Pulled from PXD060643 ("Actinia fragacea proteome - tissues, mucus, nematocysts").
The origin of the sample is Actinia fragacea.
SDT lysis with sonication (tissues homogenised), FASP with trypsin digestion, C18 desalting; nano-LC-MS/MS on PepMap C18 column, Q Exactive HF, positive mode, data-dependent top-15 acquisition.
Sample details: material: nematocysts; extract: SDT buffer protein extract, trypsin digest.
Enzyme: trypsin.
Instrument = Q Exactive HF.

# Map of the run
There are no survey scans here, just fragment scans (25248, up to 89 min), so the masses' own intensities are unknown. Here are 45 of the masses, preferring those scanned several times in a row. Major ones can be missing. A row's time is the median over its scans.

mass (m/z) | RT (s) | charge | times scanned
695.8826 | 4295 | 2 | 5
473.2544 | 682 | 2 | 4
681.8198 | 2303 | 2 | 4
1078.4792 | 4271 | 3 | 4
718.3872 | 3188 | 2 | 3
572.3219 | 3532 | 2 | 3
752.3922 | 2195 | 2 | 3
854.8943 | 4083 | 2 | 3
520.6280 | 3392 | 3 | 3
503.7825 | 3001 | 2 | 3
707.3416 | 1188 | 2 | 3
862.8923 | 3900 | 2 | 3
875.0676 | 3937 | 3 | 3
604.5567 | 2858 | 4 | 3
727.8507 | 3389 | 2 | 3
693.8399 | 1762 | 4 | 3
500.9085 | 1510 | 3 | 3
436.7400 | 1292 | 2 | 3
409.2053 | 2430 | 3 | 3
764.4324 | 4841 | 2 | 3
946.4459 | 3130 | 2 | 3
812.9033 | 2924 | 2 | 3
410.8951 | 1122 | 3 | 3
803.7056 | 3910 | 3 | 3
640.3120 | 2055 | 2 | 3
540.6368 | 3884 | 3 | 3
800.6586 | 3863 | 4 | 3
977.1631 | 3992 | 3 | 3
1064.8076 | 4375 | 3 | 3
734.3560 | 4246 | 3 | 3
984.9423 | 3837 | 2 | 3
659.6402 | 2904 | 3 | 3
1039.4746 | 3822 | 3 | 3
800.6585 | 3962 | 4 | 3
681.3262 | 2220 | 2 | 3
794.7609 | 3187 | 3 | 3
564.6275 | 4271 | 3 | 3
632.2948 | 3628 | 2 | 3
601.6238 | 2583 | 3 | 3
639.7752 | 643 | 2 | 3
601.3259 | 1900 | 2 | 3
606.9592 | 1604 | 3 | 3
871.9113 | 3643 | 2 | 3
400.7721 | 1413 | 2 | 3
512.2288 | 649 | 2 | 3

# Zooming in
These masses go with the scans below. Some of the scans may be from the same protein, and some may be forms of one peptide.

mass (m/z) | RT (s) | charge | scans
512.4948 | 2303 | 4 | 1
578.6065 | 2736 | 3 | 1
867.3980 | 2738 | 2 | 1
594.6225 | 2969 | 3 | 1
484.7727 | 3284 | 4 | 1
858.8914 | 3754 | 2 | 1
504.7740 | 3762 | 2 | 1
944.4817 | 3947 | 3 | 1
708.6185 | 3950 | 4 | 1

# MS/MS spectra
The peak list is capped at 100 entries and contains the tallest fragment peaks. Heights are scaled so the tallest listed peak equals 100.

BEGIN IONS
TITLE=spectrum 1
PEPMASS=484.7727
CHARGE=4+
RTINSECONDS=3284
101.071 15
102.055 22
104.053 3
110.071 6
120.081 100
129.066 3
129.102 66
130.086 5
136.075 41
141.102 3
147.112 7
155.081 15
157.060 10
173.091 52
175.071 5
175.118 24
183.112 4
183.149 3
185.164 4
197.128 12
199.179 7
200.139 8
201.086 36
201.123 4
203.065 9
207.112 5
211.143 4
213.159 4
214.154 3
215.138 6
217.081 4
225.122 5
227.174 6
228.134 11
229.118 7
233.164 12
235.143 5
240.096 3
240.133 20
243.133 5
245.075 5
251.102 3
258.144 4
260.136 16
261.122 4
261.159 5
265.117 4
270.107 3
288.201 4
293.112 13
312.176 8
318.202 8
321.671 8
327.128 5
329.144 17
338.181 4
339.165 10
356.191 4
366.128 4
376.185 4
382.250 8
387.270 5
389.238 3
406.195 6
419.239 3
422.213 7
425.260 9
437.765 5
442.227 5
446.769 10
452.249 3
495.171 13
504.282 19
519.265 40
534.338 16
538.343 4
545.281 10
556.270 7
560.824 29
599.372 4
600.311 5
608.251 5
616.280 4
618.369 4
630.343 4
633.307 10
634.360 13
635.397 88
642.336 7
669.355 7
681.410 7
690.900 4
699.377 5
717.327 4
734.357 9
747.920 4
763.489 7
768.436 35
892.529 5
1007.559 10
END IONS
Proposed peptide: AEQLNLFLDEKPILHR
Probability correct: 0.99
Ion assignments: [(175.118, "y1"), (312.176, "y2"), (425.260, "y3"), (538.343, "y4"), (635.397, "y5"), (318.202, "y5^2"), (763.489, "y6"), (382.250, "y6^2"), (892.529, "y7"), (446.769, "y7^2"), (1007.559, "y8"), (504.282, "y8^2"), (560.824, "y9^2"), (634.360, "y10^2"), (690.900, "y11^2"), (747.920, "y12^2"), (201.086, "b2"), (329.144, "b3"), (442.227, "b4"), (556.270, "b5"), (669.355, "b6"), (261.159, "y4-NH3^2"), (618.369, "y5-NH3"), (437.765, "y7-H2O^2"), (642.336, "b11-H2O^2"), (173.091, "a2"), (183.149, "internal PI-CO"), (199.179, "internal IL-CO"), (200.139, "internal LN-CO"), (201.123, "internal LD-CO"), (211.143, "internal PI"), (217.081, "internal DE-CO"), (227.174, "internal IL"), (228.134, "internal LN"), (229.118, "internal LD"), (240.133, "internal EK-H2O"), (245.075, "internal DE"), (258.144, "internal EK"), (356.191, "internal QLN"), (376.185, "internal FLD"), (101.071, "imm(Q)"), (102.055, "imm(E)"), (110.071, "imm(H)"), (120.081, "imm(F)")]

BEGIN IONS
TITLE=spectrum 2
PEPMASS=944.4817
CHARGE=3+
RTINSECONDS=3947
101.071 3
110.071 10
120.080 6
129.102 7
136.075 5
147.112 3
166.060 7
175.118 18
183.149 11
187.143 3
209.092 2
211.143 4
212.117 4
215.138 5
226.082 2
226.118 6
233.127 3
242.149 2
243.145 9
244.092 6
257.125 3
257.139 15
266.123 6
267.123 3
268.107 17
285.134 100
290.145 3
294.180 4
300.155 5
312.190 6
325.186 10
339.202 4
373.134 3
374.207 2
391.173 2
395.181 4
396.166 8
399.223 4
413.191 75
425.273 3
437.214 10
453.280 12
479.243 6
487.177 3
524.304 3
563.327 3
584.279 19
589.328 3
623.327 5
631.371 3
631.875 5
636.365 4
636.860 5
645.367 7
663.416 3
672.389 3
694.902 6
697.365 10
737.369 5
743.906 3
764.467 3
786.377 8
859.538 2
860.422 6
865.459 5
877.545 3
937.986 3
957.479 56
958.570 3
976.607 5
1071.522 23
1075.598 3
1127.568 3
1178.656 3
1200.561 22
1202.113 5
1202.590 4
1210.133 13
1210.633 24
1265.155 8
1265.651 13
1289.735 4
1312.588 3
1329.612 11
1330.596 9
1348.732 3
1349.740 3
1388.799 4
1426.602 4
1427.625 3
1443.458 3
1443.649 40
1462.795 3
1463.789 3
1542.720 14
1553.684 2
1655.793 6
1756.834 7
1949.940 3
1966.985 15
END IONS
Proposed peptide: FHQPINKPITLVNEENPYLFFDR
Probability correct: 0.90
Ion assignments: [(175.118, "y1"), (290.145, "y2"), (437.214, "y3"), (584.279, "y4"), (697.365, "y5"), (860.422, "y6"), (957.479, "y7"), (479.243, "y7^2"), (1071.522, "y8"), (1200.561, "y9"), (1329.612, "y10"), (1443.649, "y11"), (1542.720, "y12"), (1655.793, "y13"), (1756.834, "y14"), (1966.985, "y16"), (1210.133, "y20^2"), (285.134, "b2"), (413.191, "b3"), (623.327, "b5"), (737.369, "b6"), (865.459, "b7"), (1075.598, "b9"), (1289.735, "b11"), (645.367, "b11^2"), (1388.799, "b12"), (694.902, "b12^2"), (937.986, "b16^2"), (1312.588, "y10-NH3"), (1949.940, "y16-NH3"), (1265.155, "y21-H2O^2"), (1265.651, "y21-NH3^2"), (267.123, "b2-H2O"), (395.181, "b3-H2O"), (396.166, "b3-NH3"), (636.365, "b11-H2O^2"), (636.860, "b11-NH3^2"), (257.139, "a2"), (183.149, "internal PI-CO"), (187.143, "internal IT-CO"), (211.143, "internal PI"), (215.138, "internal IT"), (226.082, "internal NE-H2O"), (226.118, "internal QP"), (243.145, "internal NK"), (244.092, "internal NE"), (266.123, "internal HQ"), (294.180, "internal PIT-H2O"), (312.190, "internal PIT"), (325.186, "internal PIN"), (339.202, "internal QPI"), (373.134, "internal NEE"), (374.207, "internal PYL"), (425.273, "internal PITL"), (453.280, "internal PINK"), (487.177, "internal NEEN"), (663.416, "internal PINKPI"), (101.071, "imm(Q)"), (110.071, "imm(H)"), (120.080, "imm(F)"), (136.075, "imm(Y)"), (1210.633, "y20^2+i")]

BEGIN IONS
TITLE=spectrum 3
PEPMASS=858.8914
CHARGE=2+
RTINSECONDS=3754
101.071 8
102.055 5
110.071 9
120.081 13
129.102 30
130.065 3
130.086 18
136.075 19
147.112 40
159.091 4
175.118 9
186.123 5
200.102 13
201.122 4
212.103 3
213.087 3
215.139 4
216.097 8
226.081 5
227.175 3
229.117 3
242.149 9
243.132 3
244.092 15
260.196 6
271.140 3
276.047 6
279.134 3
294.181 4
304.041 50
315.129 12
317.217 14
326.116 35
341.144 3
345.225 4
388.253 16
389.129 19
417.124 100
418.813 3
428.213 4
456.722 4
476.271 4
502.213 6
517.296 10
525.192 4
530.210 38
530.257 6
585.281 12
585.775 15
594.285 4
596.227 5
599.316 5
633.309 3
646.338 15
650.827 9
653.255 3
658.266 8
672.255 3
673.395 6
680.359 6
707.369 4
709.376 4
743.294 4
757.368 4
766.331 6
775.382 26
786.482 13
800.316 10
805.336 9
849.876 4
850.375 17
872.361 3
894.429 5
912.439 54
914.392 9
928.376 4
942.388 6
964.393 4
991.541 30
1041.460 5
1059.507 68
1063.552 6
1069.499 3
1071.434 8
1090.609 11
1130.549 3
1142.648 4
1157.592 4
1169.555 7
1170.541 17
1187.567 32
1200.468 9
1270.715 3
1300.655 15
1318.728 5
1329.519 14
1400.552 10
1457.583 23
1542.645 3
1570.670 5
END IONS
Proposed peptide: C[Pyro-carbamidomethyl]C[Carbamidomethyl]LLQFHEEEAGLK
Probability correct: 0.90
Ion assignments: [(147.112, "y1"), (260.196, "y2"), (317.217, "y3"), (388.253, "y4"), (517.296, "y5"), (646.338, "y6"), (775.382, "y7"), (912.439, "y8"), (456.722, "y8^2"), (1059.507, "y9"), (530.257, "y9^2"), (1187.567, "y10"), (594.285, "y10^2"), (1300.655, "y11"), (650.827, "y11^2"), (707.369, "y12^2"), (304.041, "b2"), (417.124, "b3"), (530.210, "b4"), (658.266, "b5"), (805.336, "b6"), (942.388, "b7"), (1071.434, "b8"), (1200.468, "b9"), (1329.519, "b10"), (1400.552, "b11"), (1457.583, "b12"), (1570.670, "b13"), (129.102, "y1-H2O"), (130.086, "y1-NH3"), (757.368, "y7-H2O"), (894.429, "y8-H2O"), (1169.555, "y10-H2O"), (1170.541, "y10-NH3"), (585.281, "y10-H2O^2"), (585.775, "y10-NH3^2"), (276.047, "a2"), (389.129, "a3"), (502.213, "a4"), (914.392, "a7"), (849.876, "precursor-H2O^2"), (850.375, "precursor-NH3^2"), (227.175, "internal LL"), (242.149, "internal LQ"), (525.192, "internal HEEE"), (101.071, "imm(Q)"), (102.055, "imm(E)"), (110.071, "imm(H)"), (120.081, "imm(F)")]

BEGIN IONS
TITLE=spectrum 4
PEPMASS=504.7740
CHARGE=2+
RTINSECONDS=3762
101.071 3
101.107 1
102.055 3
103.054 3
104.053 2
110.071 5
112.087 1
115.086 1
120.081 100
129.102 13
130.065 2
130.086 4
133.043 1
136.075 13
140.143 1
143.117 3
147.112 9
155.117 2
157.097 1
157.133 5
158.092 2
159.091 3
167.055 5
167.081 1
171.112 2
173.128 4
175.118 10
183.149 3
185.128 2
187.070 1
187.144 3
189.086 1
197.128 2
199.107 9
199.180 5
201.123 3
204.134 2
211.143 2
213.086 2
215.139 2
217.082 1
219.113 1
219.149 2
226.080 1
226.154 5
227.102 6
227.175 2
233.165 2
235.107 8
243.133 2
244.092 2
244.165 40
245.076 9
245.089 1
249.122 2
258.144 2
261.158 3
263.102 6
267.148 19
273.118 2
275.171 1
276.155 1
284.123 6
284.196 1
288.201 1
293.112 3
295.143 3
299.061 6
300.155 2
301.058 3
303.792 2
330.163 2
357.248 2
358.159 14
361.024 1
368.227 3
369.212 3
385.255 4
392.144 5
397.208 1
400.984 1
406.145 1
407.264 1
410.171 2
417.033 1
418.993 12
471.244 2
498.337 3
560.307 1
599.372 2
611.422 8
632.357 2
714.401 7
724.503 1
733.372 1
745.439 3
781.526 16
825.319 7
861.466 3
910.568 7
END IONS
Proposed peptide: FFDELIPK
Probability correct: 0.99
Ion assignments: [(147.112, "y1"), (244.165, "y2"), (357.248, "y3"), (599.372, "y5"), (714.401, "y6"), (861.466, "y7"), (295.143, "b2"), (410.171, "b3"), (129.102, "y1-H2O"), (130.086, "y1-NH3"), (226.154, "y2-H2O"), (267.148, "a2"), (358.159, "internal DEL"), (392.144, "internal FDE"), (471.244, "internal DELI"), (101.107, "imm(K)"), (102.055, "imm(E)"), (120.081, "imm(F)")]

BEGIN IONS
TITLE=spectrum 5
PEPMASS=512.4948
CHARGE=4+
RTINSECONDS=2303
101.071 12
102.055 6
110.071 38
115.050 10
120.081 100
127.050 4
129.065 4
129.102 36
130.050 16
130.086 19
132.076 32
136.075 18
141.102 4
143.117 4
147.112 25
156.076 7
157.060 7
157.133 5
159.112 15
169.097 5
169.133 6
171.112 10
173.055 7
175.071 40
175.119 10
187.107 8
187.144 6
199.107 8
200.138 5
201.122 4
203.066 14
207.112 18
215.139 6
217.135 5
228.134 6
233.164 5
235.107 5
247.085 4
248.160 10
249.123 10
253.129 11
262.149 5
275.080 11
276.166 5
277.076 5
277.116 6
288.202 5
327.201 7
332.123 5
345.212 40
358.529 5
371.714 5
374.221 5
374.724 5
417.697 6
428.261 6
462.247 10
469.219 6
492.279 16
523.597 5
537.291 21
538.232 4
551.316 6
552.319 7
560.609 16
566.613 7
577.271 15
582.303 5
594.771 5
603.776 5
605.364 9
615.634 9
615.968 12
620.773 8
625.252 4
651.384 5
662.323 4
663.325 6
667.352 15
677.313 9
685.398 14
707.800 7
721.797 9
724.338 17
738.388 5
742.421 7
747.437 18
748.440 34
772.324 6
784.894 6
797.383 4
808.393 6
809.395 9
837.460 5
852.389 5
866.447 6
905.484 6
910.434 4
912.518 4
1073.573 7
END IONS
Proposed peptide: DSFEDKDHPAYHLFPTK
Probability correct: 0.99
Ion assignments: [(147.112, "y1"), (248.160, "y2"), (345.212, "y3"), (492.279, "y4"), (605.364, "y5"), (742.421, "y6"), (371.714, "y6^2"), (905.484, "y7"), (1073.573, "y9"), (537.291, "y9^2"), (358.529, "y9^3"), (784.894, "y13^2"), (523.597, "y13^3"), (566.613, "y14^3"), (615.634, "y15^3"), (203.066, "b2"), (721.797, "b12^2"), (129.102, "y1-H2O"), (130.086, "y1-NH3"), (327.201, "y3-H2O"), (332.123, "b3-H2O"), (175.071, "a2"), (141.102, "internal PA-CO"), (169.097, "internal PA"), (171.112, "internal PT-CO"), (199.107, "internal PT"), (207.112, "internal SF-CO"), (235.107, "internal SF"), (249.123, "internal FE-CO"), (277.116, "internal FE"), (469.219, "internal HPAY"), (582.303, "internal PAYHL"), (102.055, "imm(E)"), (110.071, "imm(H)"), (120.081, "imm(F)"), (136.075, "imm(Y)"), (615.968, "y15^3+i")]

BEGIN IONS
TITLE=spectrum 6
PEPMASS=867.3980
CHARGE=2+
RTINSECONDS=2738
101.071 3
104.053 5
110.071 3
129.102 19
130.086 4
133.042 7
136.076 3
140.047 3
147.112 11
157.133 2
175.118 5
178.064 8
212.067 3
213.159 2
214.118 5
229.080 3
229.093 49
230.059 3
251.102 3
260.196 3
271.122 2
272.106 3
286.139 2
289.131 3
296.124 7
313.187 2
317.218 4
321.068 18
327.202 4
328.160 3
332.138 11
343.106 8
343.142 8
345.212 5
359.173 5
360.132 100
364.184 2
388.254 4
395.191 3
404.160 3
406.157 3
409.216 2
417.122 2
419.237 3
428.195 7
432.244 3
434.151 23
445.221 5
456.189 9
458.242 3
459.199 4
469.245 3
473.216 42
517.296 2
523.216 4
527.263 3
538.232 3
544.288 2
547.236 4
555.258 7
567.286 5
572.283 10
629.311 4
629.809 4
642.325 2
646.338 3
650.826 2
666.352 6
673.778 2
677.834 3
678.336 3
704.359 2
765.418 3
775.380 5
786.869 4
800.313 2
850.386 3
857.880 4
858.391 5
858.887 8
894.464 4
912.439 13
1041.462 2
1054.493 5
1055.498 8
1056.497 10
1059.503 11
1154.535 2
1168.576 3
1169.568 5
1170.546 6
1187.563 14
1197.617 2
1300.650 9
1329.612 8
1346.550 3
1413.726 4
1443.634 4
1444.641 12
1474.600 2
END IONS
Compared with scan 3, the neutral mass is about 17.01 Da heavier. Recurring here: that scan's y5, y6, y7, y8, y9, y10, y11 and y11^2. Shifted by that mass: scan 3's b4 to 547.236, b10 to 1346.550, b12 to 1474.600.
Proposed peptide: C[Carbamidomethyl]C[Carbamidomethyl]LLQFHEEEAGLK
Probability correct: 0.90
Ion assignments: [(147.112, "y1"), (260.196, "y2"), (317.218, "y3"), (388.254, "y4"), (517.296, "y5"), (646.338, "y6"), (775.380, "y7"), (912.439, "y8"), (1059.503, "y9"), (1187.563, "y10"), (1300.650, "y11"), (650.826, "y11^2"), (1413.726, "y12"), (321.068, "b2"), (434.151, "b3"), (547.236, "b4"), (1346.550, "b10"), (673.778, "b10^2"), (1474.600, "b12"), (129.102, "y1-H2O"), (130.086, "y1-NH3"), (629.311, "y6-NH3"), (1170.546, "y10-NH3"), (133.042, "a1"), (406.157, "a3"), (858.391, "precursor-H2O^2"), (858.887, "precursor-NH3^2"), (101.071, "imm(Q)"), (110.071, "imm(H)")]
Likely interfering peptide: C[Carbamidomethyl]KDC[Carbamidomethyl]LC[Carbamidomethyl]EVVSAYAR/2 at m/z 865.89, with y1 175.118, b2 289.131, b3 404.160, y3 409.216, y5 567.286, y6 666.352, y7 765.418, y8 894.464, y9 1054.493

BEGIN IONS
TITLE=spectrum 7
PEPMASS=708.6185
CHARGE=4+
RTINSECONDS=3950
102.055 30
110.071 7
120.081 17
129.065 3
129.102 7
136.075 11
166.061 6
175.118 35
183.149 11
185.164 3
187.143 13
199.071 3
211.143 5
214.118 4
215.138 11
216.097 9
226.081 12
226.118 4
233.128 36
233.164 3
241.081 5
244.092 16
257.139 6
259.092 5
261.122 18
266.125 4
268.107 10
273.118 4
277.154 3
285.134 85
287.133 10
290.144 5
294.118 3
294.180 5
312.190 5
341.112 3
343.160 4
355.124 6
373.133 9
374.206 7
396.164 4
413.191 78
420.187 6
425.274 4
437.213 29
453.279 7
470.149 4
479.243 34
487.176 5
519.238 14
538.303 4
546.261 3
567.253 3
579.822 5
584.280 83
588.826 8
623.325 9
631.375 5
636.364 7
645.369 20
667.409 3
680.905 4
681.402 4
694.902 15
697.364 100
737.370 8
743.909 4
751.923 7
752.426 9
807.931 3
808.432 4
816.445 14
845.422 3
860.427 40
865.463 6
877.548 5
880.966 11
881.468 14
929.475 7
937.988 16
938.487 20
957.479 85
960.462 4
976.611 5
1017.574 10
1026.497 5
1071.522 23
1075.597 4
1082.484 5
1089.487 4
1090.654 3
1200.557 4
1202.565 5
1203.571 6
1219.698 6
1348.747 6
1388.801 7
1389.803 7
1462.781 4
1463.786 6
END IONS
Same neutral mass as scan 2, at another charge and at about the same time. Recurring here: scan 2's y3, y4, y5, y6, y7, y7^2, y8 and y9.
Proposed peptide: FHQPINKPITLVNEENPYLFFDR
Probability correct: 0.99
Ion assignments: [(175.118, "y1"), (290.144, "y2"), (437.213, "y3"), (584.280, "y4"), (697.364, "y5"), (860.427, "y6"), (957.479, "y7"), (479.243, "y7^2"), (1071.522, "y8"), (1200.557, "y9"), (285.134, "b2"), (413.191, "b3"), (623.325, "b5"), (737.370, "b6"), (865.463, "b7"), (1075.597, "b9"), (538.303, "b9^2"), (588.826, "b10^2"), (645.369, "b11^2"), (1388.801, "b12"), (694.902, "b12^2"), (751.923, "b13^2"), (816.445, "b14^2"), (880.966, "b15^2"), (937.988, "b16^2"), (273.118, "y2-NH3"), (420.187, "y3-NH3"), (567.253, "y4-NH3"), (396.164, "b3-NH3"), (579.822, "b10-H2O^2"), (636.364, "b11-H2O^2"), (807.931, "b14-NH3^2"), (929.475, "b16-NH3^2"), (257.139, "a2"), (183.149, "internal PI-CO"), (187.143, "internal IT-CO"), (211.143, "internal PI"), (214.118, "internal VN"), (215.138, "internal IT"), (216.097, "internal NE-CO"), (226.081, "internal NE-H2O"), (226.118, "internal QP"), (233.128, "internal PY-CO"), (241.081, "internal EE-H2O"), (244.092, "internal NE"), (259.092, "internal EE"), (261.122, "internal PY"), (266.125, "internal HQ"), (277.154, "internal YL"), (294.180, "internal PIT-H2O"), (312.190, "internal PIT"), (343.160, "internal VNE"), (355.124, "internal NEE-H2O"), (373.133, "internal NEE"), (374.206, "internal PYL"), (425.274, "internal PITL"), (453.279, "internal PINK"), (487.176, "internal NEEN"), (102.055, "imm(E)"), (110.071, "imm(H)"), (120.081, "imm(F)"), (136.075, "imm(Y)"), (752.426, "b13^2+i"), (808.432, "b14-NH3^2+i"), (881.468, "b15^2+i"), (938.487, "b16^2+i"), (1389.803, "b12+i")]

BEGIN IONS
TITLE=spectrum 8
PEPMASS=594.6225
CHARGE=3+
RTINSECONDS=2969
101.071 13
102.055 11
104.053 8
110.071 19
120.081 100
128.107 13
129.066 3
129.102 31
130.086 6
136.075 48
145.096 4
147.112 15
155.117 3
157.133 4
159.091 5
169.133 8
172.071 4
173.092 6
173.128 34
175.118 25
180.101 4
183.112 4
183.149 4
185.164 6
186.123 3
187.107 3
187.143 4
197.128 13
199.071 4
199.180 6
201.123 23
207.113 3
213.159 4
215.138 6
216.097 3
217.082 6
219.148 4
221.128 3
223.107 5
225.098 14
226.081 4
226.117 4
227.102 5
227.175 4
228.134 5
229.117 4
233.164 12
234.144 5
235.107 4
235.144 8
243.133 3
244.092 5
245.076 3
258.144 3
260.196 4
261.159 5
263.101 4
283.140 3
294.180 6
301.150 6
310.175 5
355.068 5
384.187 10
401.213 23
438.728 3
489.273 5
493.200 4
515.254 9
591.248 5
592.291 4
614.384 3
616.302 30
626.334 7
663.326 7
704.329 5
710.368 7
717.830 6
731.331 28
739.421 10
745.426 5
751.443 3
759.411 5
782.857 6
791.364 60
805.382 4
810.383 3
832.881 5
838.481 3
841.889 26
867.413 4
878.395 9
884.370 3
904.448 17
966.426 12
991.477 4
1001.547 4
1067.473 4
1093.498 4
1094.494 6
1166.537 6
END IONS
Proposed peptide: VTFGRDDLFDTNPER
Probability correct: 0.99
Ion assignments: [(175.118, "y1"), (401.213, "y3"), (515.254, "y4"), (616.302, "y5"), (731.331, "y6"), (878.395, "y7"), (991.477, "y8"), (717.830, "y12^2"), (841.889, "y14^2"), (201.123, "b2"), (791.364, "b7"), (904.448, "b8"), (1166.537, "b10"), (384.187, "y3-NH3"), (782.857, "y13-NH3^2"), (832.881, "y14-H2O^2"), (183.112, "b2-H2O"), (173.128, "a2"), (199.071, "internal DT-H2O"), (216.097, "internal TN"), (217.082, "internal DT"), (227.102, "internal PE"), (229.117, "internal DL"), (233.164, "internal LF-CO"), (235.107, "internal FD-CO"), (261.159, "internal LF"), (263.101, "internal FD"), (102.055, "imm(E)"), (120.081, "imm(F)")]

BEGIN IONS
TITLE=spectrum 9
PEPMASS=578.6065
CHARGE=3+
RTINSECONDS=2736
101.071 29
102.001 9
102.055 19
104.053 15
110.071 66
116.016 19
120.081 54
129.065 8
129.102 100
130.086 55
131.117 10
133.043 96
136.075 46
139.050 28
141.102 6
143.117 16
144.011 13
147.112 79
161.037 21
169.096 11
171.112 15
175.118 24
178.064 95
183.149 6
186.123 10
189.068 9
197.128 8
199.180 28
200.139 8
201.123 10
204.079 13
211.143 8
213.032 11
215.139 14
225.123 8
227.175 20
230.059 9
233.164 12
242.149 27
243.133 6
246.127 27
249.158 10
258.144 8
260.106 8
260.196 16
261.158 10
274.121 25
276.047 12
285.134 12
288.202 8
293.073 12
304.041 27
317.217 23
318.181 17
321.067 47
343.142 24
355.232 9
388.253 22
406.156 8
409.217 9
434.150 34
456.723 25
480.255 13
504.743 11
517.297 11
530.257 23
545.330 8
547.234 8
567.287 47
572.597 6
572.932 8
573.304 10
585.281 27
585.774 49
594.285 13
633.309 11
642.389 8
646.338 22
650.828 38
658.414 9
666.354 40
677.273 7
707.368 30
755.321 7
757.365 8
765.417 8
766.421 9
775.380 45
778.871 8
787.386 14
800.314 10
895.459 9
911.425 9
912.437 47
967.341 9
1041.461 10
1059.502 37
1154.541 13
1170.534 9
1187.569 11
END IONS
Same neutral mass as scan 6, in a different charge state and at about the same time. Shared peaks include that scan's y4, y5, y6, y7, y8, y9, y10 and y11^2.
Proposed peptide: C[Carbamidomethyl]C[Carbamidomethyl]LLQFHEEEAGLK
Probability correct: 0.99
Ion assignments: [(147.112, "y1"), (260.196, "y2"), (317.217, "y3"), (388.253, "y4"), (517.297, "y5"), (646.338, "y6"), (775.380, "y7"), (912.437, "y8"), (456.723, "y8^2"), (1059.502, "y9"), (530.257, "y9^2"), (1187.569, "y10"), (594.285, "y10^2"), (650.828, "y11^2"), (707.368, "y12^2"), (787.386, "y13^2"), (321.067, "b2"), (434.150, "b3"), (547.234, "b4"), (129.102, "y1-H2O"), (130.086, "y1-NH3"), (757.365, "y7-H2O"), (1170.534, "y10-NH3"), (585.281, "y10-H2O^2"), (585.774, "y10-NH3^2"), (778.871, "y13-NH3^2"), (133.043, "a1"), (293.073, "a2"), (406.156, "a3"), (572.597, "precursor-H2O^3"), (572.932, "precursor-NH3^3"), (129.065, "internal AG"), (143.117, "internal GL-CO"), (171.112, "internal GL"), (199.180, "internal LL-CO"), (227.175, "internal LL"), (242.149, "internal LQ"), (246.127, "internal C[Carbamidomethyl]L-CO"), (274.121, "internal C[Carbamidomethyl]L"), (285.134, "internal FH"), (355.232, "internal LLQ"), (101.071, "imm(Q)"), (102.055, "imm(E)"), (110.071, "imm(H)"), (120.081, "imm(F)")]
Likely interfering peptide: C[Carbamidomethyl]KDC[Carbamidomethyl]LC[Carbamidomethyl]EVVSAYAR/3 at m/z 577.59, with y1 175.118, y3 409.217, y4 480.255, y5 567.287, y6 666.354, b5 677.273, y7 765.417

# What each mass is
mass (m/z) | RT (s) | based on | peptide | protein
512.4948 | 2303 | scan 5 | DSFEDKDHPAYHLFPTK | Gelsolin-like protein 2 (A0A6P8I6U1)
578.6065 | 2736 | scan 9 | C[Carbamidomethyl]C[Carbamidomethyl]LLQFHEEEAGLK | Gelsolin-like protein 2 (A0A6P8I6U1)
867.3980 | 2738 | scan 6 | C[Carbamidomethyl]C[Carbamidomethyl]LLQFHEEEAGLK | Gelsolin-like protein 2 (A0A6P8I6U1)
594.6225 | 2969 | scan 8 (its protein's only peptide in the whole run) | VTFGRDDLFDTNPER | Vesicle transport through interaction with t-SNAREs homolog 1B-like (A0A6P8IM80) (rests on one peptide)
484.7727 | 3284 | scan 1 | AEQLNLFLDEKPILHR | Gelsolin-like protein 2 (A0A6P8I6U1)
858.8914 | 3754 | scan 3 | C[Pyro-carbamidomethyl]C[Carbamidomethyl]LLQFHEEEAGLK | Gelsolin-like protein 2 (A0A6P8I6U1)
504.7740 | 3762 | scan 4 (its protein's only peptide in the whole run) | FFDELIPK | Beta-galactosidase (A0A6P8I3X8) (rests on one peptide)
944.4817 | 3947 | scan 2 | FHQPINKPITLVNEENPYLFFDR | Gelsolin-like protein 2 (A0A6P8I6U1)
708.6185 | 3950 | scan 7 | FHQPINKPITLVNEENPYLFFDR | Gelsolin-like protein 2 (A0A6P8I6U1)

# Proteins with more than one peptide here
- Scans 1, 2, 3, 5, 6, 7 and 9: 4 peptides of Gelsolin-like protein 2 (LOC116299201, A0A6P8I6U1, Actinia tenebrosa). These scans cover residues 129-144, 179-192, 260-276 and 371-393 of its 397 residues.